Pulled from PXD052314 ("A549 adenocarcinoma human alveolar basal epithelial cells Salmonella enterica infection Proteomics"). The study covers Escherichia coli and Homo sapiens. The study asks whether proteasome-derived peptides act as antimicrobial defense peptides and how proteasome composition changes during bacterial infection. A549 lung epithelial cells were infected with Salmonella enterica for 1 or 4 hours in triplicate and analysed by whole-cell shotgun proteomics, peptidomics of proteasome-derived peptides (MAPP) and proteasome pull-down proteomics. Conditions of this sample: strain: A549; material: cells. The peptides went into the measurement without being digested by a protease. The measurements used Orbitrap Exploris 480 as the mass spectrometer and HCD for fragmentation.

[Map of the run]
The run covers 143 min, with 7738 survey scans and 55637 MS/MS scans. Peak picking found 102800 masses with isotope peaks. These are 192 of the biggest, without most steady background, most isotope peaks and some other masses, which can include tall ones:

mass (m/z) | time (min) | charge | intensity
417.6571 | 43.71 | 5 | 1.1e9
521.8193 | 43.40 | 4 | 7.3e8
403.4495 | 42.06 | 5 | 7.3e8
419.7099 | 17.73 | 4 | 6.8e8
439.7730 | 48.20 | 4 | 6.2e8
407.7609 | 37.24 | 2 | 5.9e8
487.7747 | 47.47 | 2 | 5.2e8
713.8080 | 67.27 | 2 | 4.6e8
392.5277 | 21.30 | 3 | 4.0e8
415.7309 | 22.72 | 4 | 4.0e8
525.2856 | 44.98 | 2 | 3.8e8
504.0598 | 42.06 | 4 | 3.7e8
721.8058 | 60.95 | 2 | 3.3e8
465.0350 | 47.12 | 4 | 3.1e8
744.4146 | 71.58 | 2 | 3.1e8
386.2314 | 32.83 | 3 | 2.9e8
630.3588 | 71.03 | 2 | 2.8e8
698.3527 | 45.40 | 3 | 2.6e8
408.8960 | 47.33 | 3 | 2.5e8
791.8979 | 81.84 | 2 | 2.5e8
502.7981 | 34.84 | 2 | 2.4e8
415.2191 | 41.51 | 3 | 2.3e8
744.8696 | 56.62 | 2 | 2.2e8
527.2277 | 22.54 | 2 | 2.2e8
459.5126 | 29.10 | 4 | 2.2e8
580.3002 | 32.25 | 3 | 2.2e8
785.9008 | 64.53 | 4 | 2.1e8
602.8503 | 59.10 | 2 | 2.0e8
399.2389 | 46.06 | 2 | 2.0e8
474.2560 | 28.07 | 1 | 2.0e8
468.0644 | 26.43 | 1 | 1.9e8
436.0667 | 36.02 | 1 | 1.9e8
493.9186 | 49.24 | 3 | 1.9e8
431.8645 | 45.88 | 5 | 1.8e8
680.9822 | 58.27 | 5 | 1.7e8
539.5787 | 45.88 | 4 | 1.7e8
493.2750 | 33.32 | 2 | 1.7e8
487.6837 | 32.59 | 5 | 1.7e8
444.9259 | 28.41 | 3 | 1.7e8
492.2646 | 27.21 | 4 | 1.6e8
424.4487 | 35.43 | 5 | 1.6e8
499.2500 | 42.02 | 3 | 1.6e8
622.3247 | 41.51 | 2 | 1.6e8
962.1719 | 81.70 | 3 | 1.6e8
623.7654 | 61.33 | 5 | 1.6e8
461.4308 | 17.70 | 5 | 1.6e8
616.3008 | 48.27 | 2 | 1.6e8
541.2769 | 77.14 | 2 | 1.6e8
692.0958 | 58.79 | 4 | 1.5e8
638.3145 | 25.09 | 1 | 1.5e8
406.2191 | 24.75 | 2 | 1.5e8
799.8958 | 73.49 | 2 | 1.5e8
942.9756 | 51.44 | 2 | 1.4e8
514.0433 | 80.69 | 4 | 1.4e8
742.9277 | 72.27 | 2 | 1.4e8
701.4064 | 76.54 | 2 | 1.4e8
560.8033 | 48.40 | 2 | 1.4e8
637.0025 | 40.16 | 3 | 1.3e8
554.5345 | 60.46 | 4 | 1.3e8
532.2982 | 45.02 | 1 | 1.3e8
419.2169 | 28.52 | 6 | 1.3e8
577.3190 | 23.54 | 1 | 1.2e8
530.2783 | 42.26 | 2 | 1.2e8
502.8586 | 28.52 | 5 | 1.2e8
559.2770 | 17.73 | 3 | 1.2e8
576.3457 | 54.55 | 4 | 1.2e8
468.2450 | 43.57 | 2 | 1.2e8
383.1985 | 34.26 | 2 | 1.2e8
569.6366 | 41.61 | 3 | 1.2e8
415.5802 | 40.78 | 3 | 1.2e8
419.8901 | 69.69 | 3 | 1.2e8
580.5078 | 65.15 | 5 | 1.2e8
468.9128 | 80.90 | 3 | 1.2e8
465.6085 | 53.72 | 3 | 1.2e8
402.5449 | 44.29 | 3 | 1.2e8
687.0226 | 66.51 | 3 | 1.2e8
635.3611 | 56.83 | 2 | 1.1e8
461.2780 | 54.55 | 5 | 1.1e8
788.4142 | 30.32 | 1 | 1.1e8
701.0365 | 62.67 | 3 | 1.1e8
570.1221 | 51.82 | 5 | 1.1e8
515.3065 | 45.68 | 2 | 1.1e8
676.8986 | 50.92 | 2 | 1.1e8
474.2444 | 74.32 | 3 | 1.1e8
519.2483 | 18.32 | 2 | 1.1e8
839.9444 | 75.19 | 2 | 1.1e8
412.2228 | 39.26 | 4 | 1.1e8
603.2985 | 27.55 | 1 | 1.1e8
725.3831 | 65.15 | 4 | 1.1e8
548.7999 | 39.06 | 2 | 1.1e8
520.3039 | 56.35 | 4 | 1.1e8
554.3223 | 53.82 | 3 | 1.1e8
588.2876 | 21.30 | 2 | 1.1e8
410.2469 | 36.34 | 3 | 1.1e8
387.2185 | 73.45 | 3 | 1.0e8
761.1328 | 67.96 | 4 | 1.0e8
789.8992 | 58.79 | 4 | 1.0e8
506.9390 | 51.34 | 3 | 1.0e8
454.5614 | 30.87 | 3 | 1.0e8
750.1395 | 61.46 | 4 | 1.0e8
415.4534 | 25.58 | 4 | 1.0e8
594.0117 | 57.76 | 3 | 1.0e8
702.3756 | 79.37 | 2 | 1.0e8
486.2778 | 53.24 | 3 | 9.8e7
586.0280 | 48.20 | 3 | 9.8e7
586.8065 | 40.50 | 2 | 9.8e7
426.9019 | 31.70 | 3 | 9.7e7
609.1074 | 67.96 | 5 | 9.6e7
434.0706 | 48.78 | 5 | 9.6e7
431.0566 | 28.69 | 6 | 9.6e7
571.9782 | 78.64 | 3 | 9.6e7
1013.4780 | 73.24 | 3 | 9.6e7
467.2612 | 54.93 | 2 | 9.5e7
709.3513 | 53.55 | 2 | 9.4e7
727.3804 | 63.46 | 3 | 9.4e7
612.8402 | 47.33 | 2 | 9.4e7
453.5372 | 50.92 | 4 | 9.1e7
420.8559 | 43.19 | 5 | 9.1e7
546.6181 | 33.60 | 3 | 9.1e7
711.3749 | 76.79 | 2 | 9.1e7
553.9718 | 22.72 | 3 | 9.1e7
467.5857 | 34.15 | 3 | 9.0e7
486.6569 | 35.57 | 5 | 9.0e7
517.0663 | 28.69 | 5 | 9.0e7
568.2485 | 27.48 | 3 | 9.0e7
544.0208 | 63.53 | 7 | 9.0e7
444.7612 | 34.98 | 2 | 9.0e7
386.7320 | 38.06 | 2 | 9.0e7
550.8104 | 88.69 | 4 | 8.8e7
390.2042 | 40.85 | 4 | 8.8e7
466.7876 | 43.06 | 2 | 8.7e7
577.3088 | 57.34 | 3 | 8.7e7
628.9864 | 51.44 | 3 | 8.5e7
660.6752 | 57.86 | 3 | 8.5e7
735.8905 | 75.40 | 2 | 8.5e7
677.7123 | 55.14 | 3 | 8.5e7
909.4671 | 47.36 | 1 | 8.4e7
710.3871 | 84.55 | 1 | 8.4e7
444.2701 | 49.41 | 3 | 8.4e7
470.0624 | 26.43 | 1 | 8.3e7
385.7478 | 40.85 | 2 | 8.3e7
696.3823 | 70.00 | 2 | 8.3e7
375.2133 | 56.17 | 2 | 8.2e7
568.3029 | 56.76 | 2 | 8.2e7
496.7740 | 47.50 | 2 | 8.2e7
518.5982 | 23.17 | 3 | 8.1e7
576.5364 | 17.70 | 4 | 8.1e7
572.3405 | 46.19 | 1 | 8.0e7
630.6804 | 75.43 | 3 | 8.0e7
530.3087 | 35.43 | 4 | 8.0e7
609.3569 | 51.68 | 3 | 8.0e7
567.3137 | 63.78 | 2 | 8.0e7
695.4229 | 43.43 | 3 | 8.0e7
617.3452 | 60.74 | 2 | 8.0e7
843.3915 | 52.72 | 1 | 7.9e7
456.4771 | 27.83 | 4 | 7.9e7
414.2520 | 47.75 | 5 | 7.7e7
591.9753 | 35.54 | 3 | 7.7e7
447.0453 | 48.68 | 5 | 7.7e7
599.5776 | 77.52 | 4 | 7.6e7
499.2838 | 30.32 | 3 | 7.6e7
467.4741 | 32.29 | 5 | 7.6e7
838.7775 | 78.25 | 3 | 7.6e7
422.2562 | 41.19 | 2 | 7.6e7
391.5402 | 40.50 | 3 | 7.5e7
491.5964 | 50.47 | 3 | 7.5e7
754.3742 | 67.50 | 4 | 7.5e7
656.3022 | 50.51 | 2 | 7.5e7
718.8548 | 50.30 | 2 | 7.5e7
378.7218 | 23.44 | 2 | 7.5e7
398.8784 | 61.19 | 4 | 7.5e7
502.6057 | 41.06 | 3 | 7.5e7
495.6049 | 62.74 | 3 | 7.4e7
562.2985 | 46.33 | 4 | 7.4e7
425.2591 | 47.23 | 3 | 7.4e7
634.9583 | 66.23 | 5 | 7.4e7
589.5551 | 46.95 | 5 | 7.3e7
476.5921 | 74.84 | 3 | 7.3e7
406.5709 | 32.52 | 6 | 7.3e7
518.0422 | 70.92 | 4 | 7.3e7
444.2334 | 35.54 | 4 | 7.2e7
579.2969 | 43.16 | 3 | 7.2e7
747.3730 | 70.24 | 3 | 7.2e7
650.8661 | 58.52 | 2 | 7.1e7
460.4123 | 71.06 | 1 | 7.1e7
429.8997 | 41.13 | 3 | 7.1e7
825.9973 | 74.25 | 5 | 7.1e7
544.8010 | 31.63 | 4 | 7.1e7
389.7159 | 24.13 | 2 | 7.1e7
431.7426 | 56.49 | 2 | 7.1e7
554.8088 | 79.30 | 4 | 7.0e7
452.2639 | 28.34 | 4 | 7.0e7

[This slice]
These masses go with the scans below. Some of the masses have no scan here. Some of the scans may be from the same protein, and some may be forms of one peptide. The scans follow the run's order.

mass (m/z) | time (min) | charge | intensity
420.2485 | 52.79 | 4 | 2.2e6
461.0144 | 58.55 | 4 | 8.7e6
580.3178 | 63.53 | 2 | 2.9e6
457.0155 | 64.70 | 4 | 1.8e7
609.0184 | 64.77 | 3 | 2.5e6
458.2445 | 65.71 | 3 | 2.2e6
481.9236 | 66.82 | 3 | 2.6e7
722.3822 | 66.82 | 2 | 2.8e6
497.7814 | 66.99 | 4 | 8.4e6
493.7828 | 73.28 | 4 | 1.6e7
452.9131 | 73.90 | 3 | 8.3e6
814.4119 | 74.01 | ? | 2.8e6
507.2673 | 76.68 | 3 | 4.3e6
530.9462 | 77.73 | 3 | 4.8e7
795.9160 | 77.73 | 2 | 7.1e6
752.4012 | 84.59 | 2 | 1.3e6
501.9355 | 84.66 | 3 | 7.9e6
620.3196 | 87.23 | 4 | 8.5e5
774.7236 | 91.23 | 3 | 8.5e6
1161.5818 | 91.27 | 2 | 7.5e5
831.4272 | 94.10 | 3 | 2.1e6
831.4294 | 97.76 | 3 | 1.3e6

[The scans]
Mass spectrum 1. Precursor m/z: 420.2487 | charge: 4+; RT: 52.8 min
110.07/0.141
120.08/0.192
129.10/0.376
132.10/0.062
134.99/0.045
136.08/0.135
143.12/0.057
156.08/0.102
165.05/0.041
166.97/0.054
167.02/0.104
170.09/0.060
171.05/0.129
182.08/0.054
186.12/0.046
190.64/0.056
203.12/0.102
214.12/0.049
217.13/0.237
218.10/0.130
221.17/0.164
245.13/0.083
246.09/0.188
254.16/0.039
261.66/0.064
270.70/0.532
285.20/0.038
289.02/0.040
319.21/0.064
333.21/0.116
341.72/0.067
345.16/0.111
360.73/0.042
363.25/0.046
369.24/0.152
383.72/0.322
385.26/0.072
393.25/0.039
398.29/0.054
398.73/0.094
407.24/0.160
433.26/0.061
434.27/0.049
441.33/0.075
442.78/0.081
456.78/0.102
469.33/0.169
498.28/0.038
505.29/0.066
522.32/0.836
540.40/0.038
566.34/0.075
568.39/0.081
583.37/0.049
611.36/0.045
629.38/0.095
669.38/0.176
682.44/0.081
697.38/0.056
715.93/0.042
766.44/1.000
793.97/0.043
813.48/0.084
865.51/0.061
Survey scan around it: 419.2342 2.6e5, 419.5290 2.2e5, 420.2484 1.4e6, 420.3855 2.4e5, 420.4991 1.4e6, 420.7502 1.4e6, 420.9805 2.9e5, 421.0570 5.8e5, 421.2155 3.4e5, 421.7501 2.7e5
First choice: RKLAVNMVPFPRLH (0.99)
From: Tubulin beta chain (TUBB, P07437) (or a close relative)
Assigned peaks: 156.08 (y1), 522.32 (y4), 261.66 (y4^2+), 669.38 (y5), 766.44 (y6), 383.72 (y6^2+), 865.51 (y7), 433.26 (y7^2+), 398.29 (b3), 469.33 (b4), 568.39 (b5), 682.44 (b6), 341.72 (b6^2+), 813.48 (b7), 407.24 (b7^2+), 456.78 (b8^2+), 190.64 (b3-18^2+), 333.21 (b6-17^2+), 398.73 (b7-17^2+), 441.33 (a4), 540.40 (a5), 186.12 (internal VN-28), 214.12 (internal VN), 217.13 (internal PF-28), 218.10 (internal NM-28), 245.13 (internal PF), 246.09 (internal NM), 254.16 (internal PR), 345.16 (internal VNM), 498.28 (internal PFPR), 611.36 (internal PFPRL), 110.07 (imm(H)), 120.08 (imm(F))

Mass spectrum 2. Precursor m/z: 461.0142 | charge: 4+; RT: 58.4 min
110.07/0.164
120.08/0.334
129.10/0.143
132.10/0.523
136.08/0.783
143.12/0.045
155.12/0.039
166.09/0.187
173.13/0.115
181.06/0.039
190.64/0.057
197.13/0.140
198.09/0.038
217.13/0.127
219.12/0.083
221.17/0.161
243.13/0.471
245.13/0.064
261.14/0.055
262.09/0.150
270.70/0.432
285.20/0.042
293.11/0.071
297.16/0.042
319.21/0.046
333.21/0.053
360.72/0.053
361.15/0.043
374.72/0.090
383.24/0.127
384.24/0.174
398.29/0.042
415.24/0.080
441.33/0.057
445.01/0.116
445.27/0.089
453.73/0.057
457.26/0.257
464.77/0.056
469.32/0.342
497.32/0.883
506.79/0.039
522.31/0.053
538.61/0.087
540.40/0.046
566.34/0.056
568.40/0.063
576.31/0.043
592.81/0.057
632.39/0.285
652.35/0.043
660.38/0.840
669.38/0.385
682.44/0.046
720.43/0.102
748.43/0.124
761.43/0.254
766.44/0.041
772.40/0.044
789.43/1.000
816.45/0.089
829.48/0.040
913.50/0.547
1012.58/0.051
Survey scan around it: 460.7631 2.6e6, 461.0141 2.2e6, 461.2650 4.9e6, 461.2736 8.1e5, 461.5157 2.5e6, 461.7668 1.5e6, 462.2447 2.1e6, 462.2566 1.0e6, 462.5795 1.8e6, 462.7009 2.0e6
Against scan 1, the neutral mass is about 163.06 Da heavier. The peaks in common include scan 1's b3, b4, b5 and b6.
First choice: RKLAVNM[+15.9949]VPFPRLHF (0.99)
From: Tubulin beta chain (TUBB, P07437) (or a close relative)
Assigned peaks: 166.09 (y1), 669.38 (y5), 816.45 (y6), 913.50 (y7), 457.26 (y7^2+), 1012.58 (y8), 506.79 (y8^2+), 285.20 (b2), 398.29 (b3), 469.32 (b4), 568.40 (b5), 682.44 (b6), 415.24 (b7^2+), 464.77 (b8^2+), 652.35 (y5-17), 190.64 (b3-18^2+), 333.21 (b6-17^2+), 441.33 (a4), 445.01 (precursor-64^4+), 361.15 (internal VNM[+15.9949]), 748.43 (internal PFPRLH), 110.07 (imm(H)), 120.08 (imm(F)), 445.27 (precursor-64^4+ isotope)

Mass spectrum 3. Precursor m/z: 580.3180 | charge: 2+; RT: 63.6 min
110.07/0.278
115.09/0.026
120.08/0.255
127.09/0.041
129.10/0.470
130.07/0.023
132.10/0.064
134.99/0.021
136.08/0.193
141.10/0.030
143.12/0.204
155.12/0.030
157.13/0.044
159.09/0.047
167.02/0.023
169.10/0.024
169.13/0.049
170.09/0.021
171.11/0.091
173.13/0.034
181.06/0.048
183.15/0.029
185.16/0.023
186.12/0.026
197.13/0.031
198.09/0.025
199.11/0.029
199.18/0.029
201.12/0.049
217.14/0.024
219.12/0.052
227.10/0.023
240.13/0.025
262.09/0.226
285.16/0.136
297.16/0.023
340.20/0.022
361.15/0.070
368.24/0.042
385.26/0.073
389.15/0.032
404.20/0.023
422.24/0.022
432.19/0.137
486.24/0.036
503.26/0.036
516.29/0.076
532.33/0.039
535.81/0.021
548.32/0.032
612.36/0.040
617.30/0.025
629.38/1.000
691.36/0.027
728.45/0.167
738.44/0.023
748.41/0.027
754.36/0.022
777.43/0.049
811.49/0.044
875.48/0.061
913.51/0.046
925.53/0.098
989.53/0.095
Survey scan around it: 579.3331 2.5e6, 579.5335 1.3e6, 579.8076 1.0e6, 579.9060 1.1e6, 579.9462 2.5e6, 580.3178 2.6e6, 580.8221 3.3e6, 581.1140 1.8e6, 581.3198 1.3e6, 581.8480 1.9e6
First choice: AVNM[+15.9949]VPFPRL (0.99)
From: Tubulin beta chain (TUBB, P07437) (or a close relative)
Assigned peaks: 132.10 (y1), 385.26 (y3), 532.33 (y4), 629.38 (y5), 728.45 (y6), 875.48 (y7), 989.53 (y8), 171.11 (b2), 285.16 (b3), 432.19 (b4), 811.49 (y7-64), 925.53 (y8-64), 143.12 (a2), 404.20 (a4), 548.32 (precursor-64^2+), 169.13 (internal VP-28), 197.13 (internal VP), 262.09 (internal NM[+15.9949]), 361.15 (internal VNM[+15.9949]), 120.08 (imm(F))

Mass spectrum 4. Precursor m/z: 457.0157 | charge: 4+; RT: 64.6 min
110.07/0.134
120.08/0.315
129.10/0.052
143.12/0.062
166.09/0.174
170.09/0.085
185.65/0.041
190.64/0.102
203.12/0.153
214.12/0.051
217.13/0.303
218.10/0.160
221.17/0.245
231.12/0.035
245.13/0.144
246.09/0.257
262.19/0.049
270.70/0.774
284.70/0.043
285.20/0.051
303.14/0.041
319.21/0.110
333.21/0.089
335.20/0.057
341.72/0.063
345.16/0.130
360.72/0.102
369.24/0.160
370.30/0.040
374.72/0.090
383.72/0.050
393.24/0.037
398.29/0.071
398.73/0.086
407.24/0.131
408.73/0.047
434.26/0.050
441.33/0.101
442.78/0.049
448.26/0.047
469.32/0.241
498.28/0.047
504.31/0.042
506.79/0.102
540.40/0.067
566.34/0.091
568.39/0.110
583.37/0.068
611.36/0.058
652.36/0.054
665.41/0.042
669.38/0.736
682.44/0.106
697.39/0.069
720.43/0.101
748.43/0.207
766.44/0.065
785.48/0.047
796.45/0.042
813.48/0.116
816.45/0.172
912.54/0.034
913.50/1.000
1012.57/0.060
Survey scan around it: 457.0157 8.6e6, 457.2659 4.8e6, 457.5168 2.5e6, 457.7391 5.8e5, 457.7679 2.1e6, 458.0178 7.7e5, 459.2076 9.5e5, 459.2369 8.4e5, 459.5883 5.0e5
Relative to scan 2, the neutral mass is about 15.99 Da lighter. Recurring here: that scan's b5, b6, y1, y5, y6, y7, y8 and y8^2+. Shifted by that mass, divided by the ion's charge: that scan's b7^2+ to 407.24.
First choice: RKLAVNMVPFPRLHF (0.99)
From: Tubulin beta chain (TUBB, P07437) (or a close relative)
Assigned peaks: 166.09 (y1), 303.14 (y2), 669.38 (y5), 335.20 (y5^2+), 816.45 (y6), 408.73 (y6^2+), 913.50 (y7), 1012.57 (y8), 506.79 (y8^2+), 285.20 (b2), 398.29 (b3), 469.32 (b4), 568.39 (b5), 284.70 (b5^2+), 682.44 (b6), 341.72 (b6^2+), 813.48 (b7), 407.24 (b7^2+), 912.54 (b8), 652.36 (y5-17), 498.28 (y8-17^2+), 190.64 (b3-18^2+), 665.41 (b6-17), 333.21 (b6-17^2+), 796.45 (b7-17), 398.73 (b7-17^2+), 448.26 (b8-17^2+), 370.30 (a3), 441.33 (a4), 540.40 (a5), 785.48 (a7), 203.12 (internal MV-28), 214.12 (internal VN), 217.13 (internal PF-28), 218.10 (internal NM-28), 231.12 (internal MV), 245.13 (internal PF), 246.09 (internal NM), 345.16 (internal VNM), 611.36 (internal PFPRL), 748.43 (internal PFPRLH), 110.07 (imm(H)), 120.08 (imm(F))

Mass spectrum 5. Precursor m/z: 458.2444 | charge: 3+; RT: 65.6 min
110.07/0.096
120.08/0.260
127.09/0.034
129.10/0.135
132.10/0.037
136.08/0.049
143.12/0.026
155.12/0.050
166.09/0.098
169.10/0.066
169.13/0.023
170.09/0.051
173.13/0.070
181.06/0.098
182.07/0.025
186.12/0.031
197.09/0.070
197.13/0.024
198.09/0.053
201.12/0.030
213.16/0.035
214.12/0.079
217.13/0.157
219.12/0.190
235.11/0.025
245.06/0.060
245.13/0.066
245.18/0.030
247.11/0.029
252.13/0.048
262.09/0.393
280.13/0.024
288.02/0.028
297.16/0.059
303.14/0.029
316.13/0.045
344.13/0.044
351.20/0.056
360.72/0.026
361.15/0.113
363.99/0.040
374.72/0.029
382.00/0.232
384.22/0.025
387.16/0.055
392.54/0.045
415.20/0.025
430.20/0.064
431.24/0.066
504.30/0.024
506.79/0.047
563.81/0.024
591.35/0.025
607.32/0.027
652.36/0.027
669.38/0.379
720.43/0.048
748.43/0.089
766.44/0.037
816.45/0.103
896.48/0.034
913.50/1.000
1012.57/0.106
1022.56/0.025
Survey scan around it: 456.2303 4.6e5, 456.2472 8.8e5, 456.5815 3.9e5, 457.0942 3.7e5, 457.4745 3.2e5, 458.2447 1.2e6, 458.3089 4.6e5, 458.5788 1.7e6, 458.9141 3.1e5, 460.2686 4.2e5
Against scan 2, the neutral mass is about 468.32 Da lighter. Recurring here: scan 2's y1, y5, y6, y7, y8 and y8^2+. Moved by the same mass: that scan's b6 to 214.12 (b2 here).
First choice: VNM[+15.9949]VPFPRLHF (0.99)
From: Tubulin beta chain (TUBB, P07437) (or a close relative)
Assigned peaks: 166.09 (y1), 303.14 (y2), 669.38 (y5), 816.45 (y6), 913.50 (y7), 1012.57 (y8), 506.79 (y8^2+), 214.12 (b2), 361.15 (b3), 652.36 (y5-17), 896.48 (y7-17), 197.09 (b2-17), 297.16 (b3-64), 344.13 (b3-17), 186.12 (a2), 169.13 (internal VP-28), 197.13 (internal VP), 217.13 (internal PF-28), 219.12 (internal M[+15.9949]V-28), 245.13 (internal PF), 247.11 (internal M[+15.9949]V), 262.09 (internal NM[+15.9949]), 504.30 (internal PRLH), 748.43 (internal PFPRLH), 110.07 (imm(H)), 120.08 (imm(F))

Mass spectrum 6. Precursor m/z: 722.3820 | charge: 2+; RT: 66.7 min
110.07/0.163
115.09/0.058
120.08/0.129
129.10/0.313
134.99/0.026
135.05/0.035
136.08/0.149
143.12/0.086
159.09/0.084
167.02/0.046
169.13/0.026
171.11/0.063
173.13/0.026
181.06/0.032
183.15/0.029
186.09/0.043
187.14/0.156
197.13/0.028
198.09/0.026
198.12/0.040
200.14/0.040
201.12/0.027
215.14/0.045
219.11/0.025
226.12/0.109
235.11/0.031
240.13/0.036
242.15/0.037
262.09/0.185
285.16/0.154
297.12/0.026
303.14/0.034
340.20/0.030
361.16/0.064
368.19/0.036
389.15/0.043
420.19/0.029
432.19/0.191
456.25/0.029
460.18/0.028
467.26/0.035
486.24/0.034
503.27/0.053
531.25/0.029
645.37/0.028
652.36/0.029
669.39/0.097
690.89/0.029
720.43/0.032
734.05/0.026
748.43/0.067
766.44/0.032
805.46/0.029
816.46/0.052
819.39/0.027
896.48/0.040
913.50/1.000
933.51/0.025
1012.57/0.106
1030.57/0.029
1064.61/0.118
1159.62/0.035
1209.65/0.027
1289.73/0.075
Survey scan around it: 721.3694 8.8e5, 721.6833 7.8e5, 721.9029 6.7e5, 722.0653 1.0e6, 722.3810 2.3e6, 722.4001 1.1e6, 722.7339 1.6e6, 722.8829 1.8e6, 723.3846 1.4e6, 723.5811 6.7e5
Compared with scan 5, this peptide measures about 71.04 Da heavier. Shared peaks include scan 5's y2, y5, y6, y7 and y8. Shifted by that mass: scan 5's b2 to 285.16 (b3 here), b3 to 432.19 (b4 here).
First choice: AVNM[+15.9949]VPFPRLHF (0.99)
From: Tubulin beta chain (TUBB, P07437) (or a close relative)
Assigned peaks: 303.14 (y2), 669.39 (y5), 816.46 (y6), 913.50 (y7), 1012.57 (y8), 1159.62 (y9), 171.11 (b2), 285.16 (b3), 432.19 (b4), 531.25 (b5), 652.36 (y5-17), 896.48 (y7-17), 1209.65 (y10-64), 368.19 (b4-64), 467.26 (b5-64), 143.12 (a2), 503.27 (a5), 169.13 (internal VP-28), 197.13 (internal VP), 262.09 (internal NM[+15.9949]), 361.16 (internal VNM[+15.9949]), 748.43 (internal PFPRLH), 110.07 (imm(H)), 120.08 (imm(F))

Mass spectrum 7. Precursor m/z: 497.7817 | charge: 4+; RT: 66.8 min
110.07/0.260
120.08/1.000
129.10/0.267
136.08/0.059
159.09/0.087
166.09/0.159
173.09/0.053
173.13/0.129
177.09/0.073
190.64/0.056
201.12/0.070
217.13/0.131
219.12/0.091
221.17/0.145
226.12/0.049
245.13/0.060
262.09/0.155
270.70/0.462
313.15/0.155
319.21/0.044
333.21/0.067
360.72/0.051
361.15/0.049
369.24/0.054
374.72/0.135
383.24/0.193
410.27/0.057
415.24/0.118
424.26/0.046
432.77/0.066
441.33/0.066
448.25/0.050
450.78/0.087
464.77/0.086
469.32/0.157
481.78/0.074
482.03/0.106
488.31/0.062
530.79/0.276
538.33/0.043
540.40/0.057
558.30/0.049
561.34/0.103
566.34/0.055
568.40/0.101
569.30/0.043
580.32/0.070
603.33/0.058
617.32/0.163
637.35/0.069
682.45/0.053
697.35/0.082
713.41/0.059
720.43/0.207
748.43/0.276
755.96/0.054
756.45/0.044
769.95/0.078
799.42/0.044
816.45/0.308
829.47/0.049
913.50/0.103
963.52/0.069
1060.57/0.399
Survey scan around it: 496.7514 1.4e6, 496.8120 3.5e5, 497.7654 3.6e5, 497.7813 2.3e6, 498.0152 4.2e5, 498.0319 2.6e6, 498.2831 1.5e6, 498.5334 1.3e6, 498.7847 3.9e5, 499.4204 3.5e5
Relative to scan 2, the neutral mass is about 147.07 Da heavier. Recurring here: scan 2's b4, b5, b7^2+, b8^2+ and y1. Shifted by that mass, divided by the ion's charge: that scan's y5 to 816.45 (y6 here), y6 to 963.52 (y7 here), y7 to 1060.57 (y8 here), y7^2+ to 530.79 (y8^2+ here), y8^2+ to 580.32 (y9^2+ here).
First choice: RKLAVNM[+15.9949]VPFPRLHFF (0.99)
From: Tubulin beta chain (TUBB, P07437) (or a close relative)
Assigned peaks: 166.09 (y1), 313.15 (y2), 816.45 (y6), 963.52 (y7), 1060.57 (y8), 530.79 (y8^2+), 580.32 (y9^2+), 469.32 (b4), 568.40 (b5), 829.47 (b7), 415.24 (b7^2+), 464.77 (b8^2+), 713.41 (b12^2+), 769.95 (b13^2+), 799.42 (y6-17), 190.64 (b3-18^2+), 333.21 (b6-17^2+), 441.33 (a4), 540.40 (a5), 481.78 (precursor-64^4+), 217.13 (internal PF-28), 245.13 (internal PF), 262.09 (internal NM[+15.9949]), 361.15 (internal VNM[+15.9949]), 748.43 (internal PFPRLH), 110.07 (imm(H)), 120.08 (imm(F)), 482.03 (precursor-64^4+ isotope)

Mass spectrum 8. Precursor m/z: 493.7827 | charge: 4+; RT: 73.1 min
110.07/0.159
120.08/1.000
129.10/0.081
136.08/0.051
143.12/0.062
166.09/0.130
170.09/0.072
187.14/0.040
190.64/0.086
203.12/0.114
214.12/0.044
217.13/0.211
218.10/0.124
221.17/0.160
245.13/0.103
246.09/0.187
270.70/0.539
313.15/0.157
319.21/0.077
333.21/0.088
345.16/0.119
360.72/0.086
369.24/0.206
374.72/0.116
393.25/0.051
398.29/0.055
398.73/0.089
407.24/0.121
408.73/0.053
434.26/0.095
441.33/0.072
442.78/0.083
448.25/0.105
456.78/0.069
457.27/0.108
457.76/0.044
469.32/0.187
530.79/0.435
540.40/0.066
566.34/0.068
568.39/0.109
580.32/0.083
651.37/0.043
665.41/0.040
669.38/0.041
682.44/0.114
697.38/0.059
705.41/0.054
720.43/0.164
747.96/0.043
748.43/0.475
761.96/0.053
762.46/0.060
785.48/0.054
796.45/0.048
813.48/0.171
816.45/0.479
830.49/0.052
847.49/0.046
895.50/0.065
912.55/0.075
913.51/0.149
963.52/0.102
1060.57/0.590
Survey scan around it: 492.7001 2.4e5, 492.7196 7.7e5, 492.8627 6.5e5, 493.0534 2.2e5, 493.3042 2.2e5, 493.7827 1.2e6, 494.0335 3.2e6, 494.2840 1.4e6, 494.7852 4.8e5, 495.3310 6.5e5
Relative to scan 7, the neutral mass is about 16.00 Da lighter. Shared peaks include that scan's b5, y1, y2, y6, y7, y8, y8^2+ and y9^2+. Shifted by that mass, divided by the ion's charge: scan 7's b7 to 813.48, b7^2+ to 407.24, b8^2+ to 456.78, b12^2+ to 705.41, b13^2+ to 761.96.
First choice: RKLAVNMVPFPRLHFF (0.99)
From: Tubulin beta chain (TUBB, P07437) (or a close relative)
Assigned peaks: 166.09 (y1), 313.15 (y2), 816.45 (y6), 408.73 (y6^2+), 963.52 (y7), 1060.57 (y8), 530.79 (y8^2+), 580.32 (y9^2+), 398.29 (b3), 469.32 (b4), 568.39 (b5), 682.44 (b6), 813.48 (b7), 407.24 (b7^2+), 912.55 (b8), 456.78 (b8^2+), 705.41 (b12^2+), 761.96 (b13^2+), 830.49 (b14^2+), 190.64 (b3-18^2+), 665.41 (b6-17), 333.21 (b6-17^2+), 796.45 (b7-17), 398.73 (b7-17^2+), 895.50 (b15-17^2+), 441.33 (a4), 540.40 (a5), 785.48 (a7), 214.12 (internal VN), 217.13 (internal PF-28), 218.10 (internal NM-28), 245.13 (internal PF), 246.09 (internal NM), 345.16 (internal VNM), 651.37 (internal PRLHF), 748.43 (internal PFPRLH), 110.07 (imm(H)), 120.08 (imm(F)), 762.46 (b13^2+ isotope)

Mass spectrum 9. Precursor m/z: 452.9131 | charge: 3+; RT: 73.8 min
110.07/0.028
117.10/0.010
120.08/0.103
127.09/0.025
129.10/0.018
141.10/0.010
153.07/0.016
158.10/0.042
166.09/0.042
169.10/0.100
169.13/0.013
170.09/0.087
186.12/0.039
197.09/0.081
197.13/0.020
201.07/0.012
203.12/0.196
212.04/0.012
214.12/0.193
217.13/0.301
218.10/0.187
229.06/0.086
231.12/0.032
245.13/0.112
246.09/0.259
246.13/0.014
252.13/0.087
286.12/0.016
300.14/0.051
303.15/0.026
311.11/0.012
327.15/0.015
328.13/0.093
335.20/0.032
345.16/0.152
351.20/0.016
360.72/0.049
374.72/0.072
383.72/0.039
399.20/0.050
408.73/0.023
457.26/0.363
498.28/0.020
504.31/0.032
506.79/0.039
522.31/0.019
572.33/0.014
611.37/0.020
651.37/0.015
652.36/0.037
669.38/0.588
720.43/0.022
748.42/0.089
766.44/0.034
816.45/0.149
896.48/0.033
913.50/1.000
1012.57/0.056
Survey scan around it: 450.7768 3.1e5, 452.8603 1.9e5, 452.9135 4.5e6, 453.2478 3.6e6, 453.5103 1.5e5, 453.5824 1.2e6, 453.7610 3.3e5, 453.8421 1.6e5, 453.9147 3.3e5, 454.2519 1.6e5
Relative to scan 5, this peptide measures about 15.99 Da lighter. The peaks in common include scan 5's b2, y1, y2, y5, y6, y7, y8 and y8^2+. Shifted by that mass: scan 5's b3 to 345.16.
First choice: VNMVPFPRLHF (0.99)
From: Tubulin beta chain (TUBB, P07437) (or a close relative)
Assigned peaks: 166.09 (y1), 303.15 (y2), 572.33 (y4), 669.38 (y5), 335.20 (y5^2+), 816.45 (y6), 408.73 (y6^2+), 913.50 (y7), 457.26 (y7^2+), 1012.57 (y8), 506.79 (y8^2+), 214.12 (b2), 345.16 (b3), 652.36 (y5-17), 896.48 (y7-17), 197.09 (b2-17), 327.15 (b3-18), 328.13 (b3-17), 186.12 (a2), 169.13 (internal VP-28), 197.13 (internal VP), 203.12 (internal MV-28), 217.13 (internal PF-28), 218.10 (internal NM-28), 231.12 (internal MV), 245.13 (internal PF), 246.09 (internal NM), 498.28 (internal PFPR), 504.31 (internal PRLH), 611.37 (internal PFPRL), 748.42 (internal PFPRLH), 110.07 (imm(H)), 120.08 (imm(F))

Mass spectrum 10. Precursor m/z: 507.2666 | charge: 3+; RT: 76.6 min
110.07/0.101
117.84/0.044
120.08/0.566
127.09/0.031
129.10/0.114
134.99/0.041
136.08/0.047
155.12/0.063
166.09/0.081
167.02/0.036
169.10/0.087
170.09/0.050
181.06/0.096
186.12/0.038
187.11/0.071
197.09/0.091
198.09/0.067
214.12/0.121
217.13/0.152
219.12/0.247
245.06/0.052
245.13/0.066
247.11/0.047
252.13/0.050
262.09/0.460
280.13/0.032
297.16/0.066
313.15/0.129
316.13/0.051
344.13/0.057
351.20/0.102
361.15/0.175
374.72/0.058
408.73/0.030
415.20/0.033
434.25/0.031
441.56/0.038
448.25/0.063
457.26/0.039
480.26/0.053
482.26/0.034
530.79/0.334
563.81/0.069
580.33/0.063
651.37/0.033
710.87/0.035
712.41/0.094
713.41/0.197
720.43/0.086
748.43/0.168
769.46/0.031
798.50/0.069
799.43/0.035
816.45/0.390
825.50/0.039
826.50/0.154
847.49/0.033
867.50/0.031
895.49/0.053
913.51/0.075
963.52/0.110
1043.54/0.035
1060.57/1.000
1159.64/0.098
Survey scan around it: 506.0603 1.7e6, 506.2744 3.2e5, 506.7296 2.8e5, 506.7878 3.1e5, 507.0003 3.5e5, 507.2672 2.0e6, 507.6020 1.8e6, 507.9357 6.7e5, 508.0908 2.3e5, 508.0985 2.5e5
Compared with scan 5, this peptide measures about 147.07 Da heavier. Shared peaks include scan 5's b2, b3 and y1. Moved by the same mass, divided by the ion's charge: that scan's y5 to 816.45 (y6 here), y6 to 963.52 (y7 here), y7 to 1060.57 (y8 here), y8 to 1159.64 (y9 here), y8^2+ to 580.33 (y9^2+ here).
First choice: VNM[+15.9949]VPFPRLHFF (0.99)
From: Tubulin beta chain (TUBB, P07437) (or a close relative)
Assigned peaks: 166.09 (y1), 313.15 (y2), 816.45 (y6), 408.73 (y6^2+), 963.52 (y7), 482.26 (y7^2+), 1060.57 (y8), 530.79 (y8^2+), 1159.64 (y9), 580.33 (y9^2+), 710.87 (y11^2+), 214.12 (b2), 361.15 (b3), 1043.54 (y8-17), 197.09 (b2-17), 297.16 (b3-64), 344.13 (b3-17), 186.12 (a2), 217.13 (internal PF-28), 219.12 (internal M[+15.9949]V-28), 245.13 (internal PF), 247.11 (internal M[+15.9949]V), 262.09 (internal NM[+15.9949]), 651.37 (internal PRLHF), 748.43 (internal PFPRLH), 110.07 (imm(H)), 120.08 (imm(F))

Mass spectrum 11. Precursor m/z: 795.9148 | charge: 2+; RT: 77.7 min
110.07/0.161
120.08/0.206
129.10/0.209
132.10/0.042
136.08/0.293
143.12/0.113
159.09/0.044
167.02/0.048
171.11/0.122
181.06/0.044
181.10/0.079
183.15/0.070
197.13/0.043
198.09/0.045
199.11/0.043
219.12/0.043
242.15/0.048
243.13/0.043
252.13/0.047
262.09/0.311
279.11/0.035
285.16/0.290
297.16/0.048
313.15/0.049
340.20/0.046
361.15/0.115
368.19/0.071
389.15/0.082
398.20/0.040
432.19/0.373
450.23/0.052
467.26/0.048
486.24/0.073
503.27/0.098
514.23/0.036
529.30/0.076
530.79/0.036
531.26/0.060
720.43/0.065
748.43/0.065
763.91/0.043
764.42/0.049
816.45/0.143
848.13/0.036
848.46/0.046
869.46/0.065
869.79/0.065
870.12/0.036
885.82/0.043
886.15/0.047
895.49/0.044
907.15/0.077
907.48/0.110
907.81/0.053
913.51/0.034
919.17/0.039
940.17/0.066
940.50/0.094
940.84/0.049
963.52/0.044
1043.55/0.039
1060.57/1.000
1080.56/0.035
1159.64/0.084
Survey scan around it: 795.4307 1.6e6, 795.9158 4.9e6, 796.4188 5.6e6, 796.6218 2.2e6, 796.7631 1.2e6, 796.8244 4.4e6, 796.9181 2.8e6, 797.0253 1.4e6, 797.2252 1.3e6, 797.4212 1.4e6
Relative to scan 10, the neutral mass is about 71.04 Da heavier. Shared peaks include that scan's y2, y6, y7, y8, y8^2+ and y9. Shifted by that mass: that scan's b2 to 285.16 (b3 here), b3 to 432.19 (b4 here).
First choice: AVNM[+15.9949]VPFPRLHFF (0.99)
From: Tubulin beta chain (TUBB, P07437) (or a close relative)
Assigned peaks: 313.15 (y2), 816.45 (y6), 963.52 (y7), 1060.57 (y8), 530.79 (y8^2+), 1159.64 (y9), 171.11 (b2), 285.16 (b3), 432.19 (b4), 531.26 (b5), 1043.55 (y8-17), 368.19 (b4-64), 467.26 (b5-64), 514.23 (b5-17), 143.12 (a2), 503.27 (a5), 763.91 (precursor-64^2+), 197.13 (internal VP), 262.09 (internal NM[+15.9949]), 361.15 (internal VNM[+15.9949]), 748.43 (internal PFPRLH), 110.07 (imm(H)), 120.08 (imm(F)), 764.42 (precursor-64^2+ isotope)

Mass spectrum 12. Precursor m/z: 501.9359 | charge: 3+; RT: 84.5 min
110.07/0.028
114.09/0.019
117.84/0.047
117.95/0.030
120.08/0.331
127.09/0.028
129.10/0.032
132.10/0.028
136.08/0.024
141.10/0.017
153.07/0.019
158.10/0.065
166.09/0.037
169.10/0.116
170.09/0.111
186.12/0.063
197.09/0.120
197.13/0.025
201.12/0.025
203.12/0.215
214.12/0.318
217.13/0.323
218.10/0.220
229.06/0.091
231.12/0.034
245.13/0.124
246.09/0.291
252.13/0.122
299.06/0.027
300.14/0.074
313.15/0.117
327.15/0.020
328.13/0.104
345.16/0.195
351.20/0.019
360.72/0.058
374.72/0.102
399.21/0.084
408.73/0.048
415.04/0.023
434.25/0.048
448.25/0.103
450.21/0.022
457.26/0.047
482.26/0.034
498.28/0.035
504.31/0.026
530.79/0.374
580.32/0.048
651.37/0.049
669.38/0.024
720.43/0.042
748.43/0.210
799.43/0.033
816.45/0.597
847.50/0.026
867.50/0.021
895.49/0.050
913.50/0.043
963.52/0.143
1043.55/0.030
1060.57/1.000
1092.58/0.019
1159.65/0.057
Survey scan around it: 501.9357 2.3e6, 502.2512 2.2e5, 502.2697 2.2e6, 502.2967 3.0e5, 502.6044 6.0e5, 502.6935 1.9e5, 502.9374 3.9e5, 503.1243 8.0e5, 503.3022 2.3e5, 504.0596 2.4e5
Compared with scan 10, the neutral mass is about 15.99 Da lighter. Recurring here: that scan's y6, y6^2+, y7, y7^2+, y8, y8^2+, y9 and y9^2+. Moved by the same mass: scan 10's b3 to 345.16.
First choice: VNMVPFPRLHFF (0.99)
From: Tubulin beta chain (TUBB, P07437) (or a close relative)
Assigned peaks: 166.09 (y1), 313.15 (y2), 450.21 (y3), 816.45 (y6), 408.73 (y6^2+), 963.52 (y7), 482.26 (y7^2+), 1060.57 (y8), 530.79 (y8^2+), 1159.65 (y9), 580.32 (y9^2+), 214.12 (b2), 345.16 (b3), 799.43 (y6-17), 1043.55 (y8-17), 197.09 (b2-17), 327.15 (b3-18), 328.13 (b3-17), 186.12 (a2), 197.13 (internal VP), 203.12 (internal MV-28), 217.13 (internal PF-28), 218.10 (internal NM-28), 231.12 (internal MV), 245.13 (internal PF), 246.09 (internal NM), 498.28 (internal PFPR), 504.31 (internal PRLH), 651.37 (internal PRLHF), 748.43 (internal PFPRLH), 110.07 (imm(H)), 120.08 (imm(F))

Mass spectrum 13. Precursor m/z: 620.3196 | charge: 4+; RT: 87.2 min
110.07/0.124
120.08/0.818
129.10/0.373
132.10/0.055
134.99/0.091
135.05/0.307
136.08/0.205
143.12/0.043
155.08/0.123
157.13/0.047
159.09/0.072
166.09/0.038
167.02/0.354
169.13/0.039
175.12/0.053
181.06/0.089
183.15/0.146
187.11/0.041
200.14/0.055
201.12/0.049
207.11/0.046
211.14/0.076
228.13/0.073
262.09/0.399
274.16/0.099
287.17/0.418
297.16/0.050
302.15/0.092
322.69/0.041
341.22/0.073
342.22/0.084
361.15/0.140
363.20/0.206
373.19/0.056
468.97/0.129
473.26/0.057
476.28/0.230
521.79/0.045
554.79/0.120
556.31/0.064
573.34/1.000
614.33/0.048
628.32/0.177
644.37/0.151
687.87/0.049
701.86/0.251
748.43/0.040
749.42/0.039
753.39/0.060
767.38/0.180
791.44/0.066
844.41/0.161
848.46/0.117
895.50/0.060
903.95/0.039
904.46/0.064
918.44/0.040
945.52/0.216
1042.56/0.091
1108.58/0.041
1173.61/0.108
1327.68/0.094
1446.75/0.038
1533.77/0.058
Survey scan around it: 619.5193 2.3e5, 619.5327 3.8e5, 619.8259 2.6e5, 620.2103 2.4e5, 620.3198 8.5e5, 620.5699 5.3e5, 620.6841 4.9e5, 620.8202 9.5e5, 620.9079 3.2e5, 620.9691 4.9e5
First choice: NM[+15.9949]VPFPRLHFFMPGFAPLTSR (0.99)
From: Tubulin beta chain (TUBB, P07437) (or a close relative)
Assigned peaks: 175.12 (y1), 363.20 (y3), 476.28 (y4), 573.34 (y5), 287.17 (y5^2+), 644.37 (y6), 322.69 (y6^2+), 791.44 (y7), 848.46 (y8), 945.52 (y9), 473.26 (y9^2+), 262.09 (b2), 361.15 (b3), 1108.58 (b9), 554.79 (b9^2+), 628.32 (b10^2+), 701.86 (b11^2+), 767.38 (b12^2+), 844.41 (b14^2+), 556.31 (y5-17), 1173.61 (y20-18^2+), 297.16 (b3-64), 155.08 (internal PG), 183.15 (internal PL-28), 211.14 (internal PL), 302.15 (internal PGF), 373.19 (internal PGFA), 110.07 (imm(H)), 120.08 (imm(F))

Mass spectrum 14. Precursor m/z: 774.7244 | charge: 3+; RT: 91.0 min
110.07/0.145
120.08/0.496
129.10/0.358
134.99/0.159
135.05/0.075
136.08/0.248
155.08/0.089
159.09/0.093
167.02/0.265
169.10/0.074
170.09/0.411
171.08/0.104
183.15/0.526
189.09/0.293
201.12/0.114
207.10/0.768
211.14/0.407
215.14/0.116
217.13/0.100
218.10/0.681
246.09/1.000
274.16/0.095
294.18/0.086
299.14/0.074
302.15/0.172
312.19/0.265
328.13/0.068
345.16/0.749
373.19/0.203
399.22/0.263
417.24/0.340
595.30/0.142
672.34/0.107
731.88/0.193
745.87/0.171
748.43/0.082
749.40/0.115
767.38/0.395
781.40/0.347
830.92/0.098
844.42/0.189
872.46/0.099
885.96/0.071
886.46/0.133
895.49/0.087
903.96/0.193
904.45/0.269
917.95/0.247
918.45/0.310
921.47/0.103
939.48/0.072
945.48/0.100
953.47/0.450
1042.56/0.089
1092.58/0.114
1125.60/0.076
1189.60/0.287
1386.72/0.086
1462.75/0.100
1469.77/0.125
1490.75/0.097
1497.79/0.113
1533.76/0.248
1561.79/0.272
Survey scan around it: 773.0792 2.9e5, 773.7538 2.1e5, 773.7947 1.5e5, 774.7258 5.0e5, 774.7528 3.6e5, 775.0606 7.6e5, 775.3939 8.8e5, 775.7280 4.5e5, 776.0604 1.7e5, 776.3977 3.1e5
Against scan 13, the neutral mass is about 156.10 Da lighter. Recurring here: that scan's b12^2+ and b14^2+. Shifted by that mass: scan 13's y3 to 207.10 (y2 here), y5 to 417.24 (y4 here).
First choice: NMVPFPRLHFFM[+15.9949]PGFAPLTS (0.90)
From: Tubulin beta chain (TUBB, P07437) (or a close relative)
Assigned peaks: 207.10 (y2), 417.24 (y4), 246.09 (b2), 345.16 (b3), 1092.58 (b9), 1386.72 (b11), 1533.76 (b12), 767.38 (b12^2+), 844.42 (b14^2+), 917.95 (b15^2+), 953.47 (b16^2+), 189.09 (y2-18), 399.22 (y4-18), 872.46 (y9-64), 328.13 (b3-17), 218.10 (a2), 155.08 (internal PG), 169.10 (internal AP), 183.15 (internal PL-28), 211.14 (internal PL), 215.14 (internal LT), 294.18 (internal PLT-18), 312.19 (internal PLT), 373.19 (internal PGFA), 748.43 (internal PFPRLH), 110.07 (imm(H)), 120.08 (imm(F)), 918.45 (b15^2+ isotope)

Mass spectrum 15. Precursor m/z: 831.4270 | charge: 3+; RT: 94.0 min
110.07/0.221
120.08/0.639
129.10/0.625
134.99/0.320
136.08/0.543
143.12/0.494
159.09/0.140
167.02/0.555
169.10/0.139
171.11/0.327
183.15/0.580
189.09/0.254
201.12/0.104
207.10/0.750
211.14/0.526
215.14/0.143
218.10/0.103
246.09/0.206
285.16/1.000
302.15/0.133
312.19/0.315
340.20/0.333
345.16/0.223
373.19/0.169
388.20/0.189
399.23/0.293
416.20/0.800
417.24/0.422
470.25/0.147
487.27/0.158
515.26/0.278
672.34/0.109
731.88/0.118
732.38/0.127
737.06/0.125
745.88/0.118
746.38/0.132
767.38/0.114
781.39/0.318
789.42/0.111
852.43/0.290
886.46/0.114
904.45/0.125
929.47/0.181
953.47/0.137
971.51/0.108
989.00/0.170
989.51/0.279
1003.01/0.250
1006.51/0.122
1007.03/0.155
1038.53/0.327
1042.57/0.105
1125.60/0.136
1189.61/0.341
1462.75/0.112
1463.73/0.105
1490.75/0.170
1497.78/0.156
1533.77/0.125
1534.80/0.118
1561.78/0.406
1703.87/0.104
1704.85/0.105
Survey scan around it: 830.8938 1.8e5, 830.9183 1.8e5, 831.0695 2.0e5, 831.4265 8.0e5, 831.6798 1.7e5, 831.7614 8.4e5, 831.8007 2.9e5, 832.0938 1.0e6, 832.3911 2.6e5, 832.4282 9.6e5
Compared with scan 14, this peptide measures about 170.11 Da heavier. Shared peaks include that scan's y2. Shifted by that mass, divided by the ion's charge: that scan's b2 to 416.20 (b4 here), b3 to 515.26 (b5 here), b12 to 1703.87 (b14 here), b12^2+ to 852.43 (b14^2+ here), b14^2+ to 929.47 (b16^2+ here).
First choice: AVNMVPFPRLHFFM[+15.9949]PGFAPLTS (0.90)
From: Tubulin beta chain (TUBB, P07437) (or a close relative)
Assigned peaks: 207.10 (y2), 789.42 (y8), 989.51 (y17^2+), 171.11 (b2), 285.16 (b3), 416.20 (b4), 515.26 (b5), 1703.87 (b14), 852.43 (b14^2+), 929.47 (b16^2+), 1003.01 (b17^2+), 1038.53 (b18^2+), 189.09 (y2-18), 399.23 (y4-18), 143.12 (a2), 388.20 (a4), 487.27 (a5), 169.10 (internal AP), 183.15 (internal PL-28), 211.14 (internal PL), 215.14 (internal LT), 218.10 (internal NM-28), 246.09 (internal NM), 312.19 (internal PLT), 373.19 (internal PGFA), 110.07 (imm(H)), 120.08 (imm(F))

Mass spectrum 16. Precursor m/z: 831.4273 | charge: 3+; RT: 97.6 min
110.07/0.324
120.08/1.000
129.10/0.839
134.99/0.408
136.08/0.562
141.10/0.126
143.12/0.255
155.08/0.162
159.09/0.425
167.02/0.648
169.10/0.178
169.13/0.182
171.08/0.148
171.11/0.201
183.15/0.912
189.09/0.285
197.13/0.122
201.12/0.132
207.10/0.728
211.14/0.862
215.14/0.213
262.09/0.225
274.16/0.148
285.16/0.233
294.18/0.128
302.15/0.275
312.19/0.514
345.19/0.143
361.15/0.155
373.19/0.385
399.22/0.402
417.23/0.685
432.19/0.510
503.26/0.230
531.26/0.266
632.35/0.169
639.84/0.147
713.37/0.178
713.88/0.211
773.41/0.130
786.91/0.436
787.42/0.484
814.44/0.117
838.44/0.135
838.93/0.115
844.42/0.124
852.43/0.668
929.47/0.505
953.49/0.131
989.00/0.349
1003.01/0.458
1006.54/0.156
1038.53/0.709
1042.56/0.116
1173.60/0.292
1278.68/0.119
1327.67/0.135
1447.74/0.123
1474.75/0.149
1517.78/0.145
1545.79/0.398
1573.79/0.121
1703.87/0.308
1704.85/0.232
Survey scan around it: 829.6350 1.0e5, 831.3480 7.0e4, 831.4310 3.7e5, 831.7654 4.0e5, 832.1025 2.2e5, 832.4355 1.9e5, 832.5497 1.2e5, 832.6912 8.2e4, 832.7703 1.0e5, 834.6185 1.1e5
The same precursor as scan 15, but 4 min later. A modification may sit on another residue here, which would move the fragments between the two sites. Recurring here: that scan's b2, b3, b14, b14^2+, b16^2+, b17^2+, b18^2+ and y2.
First choice: AVNM[+15.9949]VPFPRLHFFMPGFAPLTS (0.99)
From: Tubulin beta chain (TUBB, P07437) (or a close relative)
Assigned peaks: 207.10 (y2), 417.23 (y4), 171.11 (b2), 285.16 (b3), 432.19 (b4), 531.26 (b5), 1278.68 (b11), 639.84 (b11^2+), 713.37 (b12^2+), 786.91 (b13^2+), 1703.87 (b14), 852.43 (b14^2+), 929.47 (b16^2+), 1003.01 (b17^2+), 1038.53 (b18^2+), 189.09 (y2-18), 399.22 (y4-18), 143.12 (a2), 503.26 (a5), 141.10 (internal AP-28), 155.08 (internal PG), 169.10 (internal AP), 169.13 (internal VP-28), 183.15 (internal PL-28), 197.13 (internal VP), 211.14 (internal PL), 215.14 (internal LT), 262.09 (internal NM[+15.9949]), 294.18 (internal PLT-18), 312.19 (internal PLT), 361.15 (internal VNM[+15.9949]), 373.19 (internal PGFA), 110.07 (imm(H)), 120.08 (imm(F)), 713.88 (b12^2+ isotope), 787.42 (b13^2+ isotope)

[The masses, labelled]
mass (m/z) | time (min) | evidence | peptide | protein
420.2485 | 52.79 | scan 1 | RKLAVNMVPFPRLH | TUBB (or a close relative)
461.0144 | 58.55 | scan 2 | RKLAVNM[+15.9949]VPFPRLHF | TUBB (or a close relative)
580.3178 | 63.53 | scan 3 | AVNM[+15.9949]VPFPRL | TUBB (or a close relative)
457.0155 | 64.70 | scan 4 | RKLAVNMVPFPRLHF | TUBB (or a close relative)
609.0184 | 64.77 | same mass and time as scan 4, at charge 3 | RKLAVNMVPFPRLHF | TUBB (or a close relative)
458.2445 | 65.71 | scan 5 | VNM[+15.9949]VPFPRLHF | TUBB (or a close relative)
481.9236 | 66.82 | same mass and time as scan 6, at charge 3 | AVNM[+15.9949]VPFPRLHF | TUBB (or a close relative)
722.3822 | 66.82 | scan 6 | AVNM[+15.9949]VPFPRLHF | TUBB (or a close relative)
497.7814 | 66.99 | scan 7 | RKLAVNM[+15.9949]VPFPRLHFF | TUBB (or a close relative)
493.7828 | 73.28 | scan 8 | RKLAVNMVPFPRLHFF | TUBB (or a close relative)
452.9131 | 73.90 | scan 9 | VNMVPFPRLHF | TUBB (or a close relative)
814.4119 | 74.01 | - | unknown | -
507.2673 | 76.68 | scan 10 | VNM[+15.9949]VPFPRLHFF | TUBB (or a close relative)
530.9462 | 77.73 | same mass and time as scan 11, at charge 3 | AVNM[+15.9949]VPFPRLHFF | TUBB (or a close relative)
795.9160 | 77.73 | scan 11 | AVNM[+15.9949]VPFPRLHFF | TUBB (or a close relative)
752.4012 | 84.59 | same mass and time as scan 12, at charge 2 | VNMVPFPRLHFF | TUBB (or a close relative)
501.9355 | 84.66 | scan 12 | VNMVPFPRLHFF | TUBB (or a close relative)
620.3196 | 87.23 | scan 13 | NM[+15.9949]VPFPRLHFFMPGFAPLTSR | TUBB (or a close relative)
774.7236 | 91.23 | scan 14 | NMVPFPRLHFFM[+15.9949]PGFAPLTS | TUBB (or a close relative)
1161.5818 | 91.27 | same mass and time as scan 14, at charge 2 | NMVPFPRLHFFM[+15.9949]PGFAPLTS | TUBB (or a close relative)
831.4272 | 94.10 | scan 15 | AVNMVPFPRLHFFM[+15.9949]PGFAPLTS | TUBB (or a close relative)
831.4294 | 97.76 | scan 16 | AVNM[+15.9949]VPFPRLHFFMPGFAPLTS | TUBB (or a close relative)

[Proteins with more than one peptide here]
- Scans 1, 2, 3, 4, 5, 6, 7, 8, 9, 10, 11, 12, 13, 14, 15 and 16: 11 peptides of Tubulin beta chain (TUBB, P07437). These scans cover residues 251-276 of its 444 residues. Each could also come from a close relative.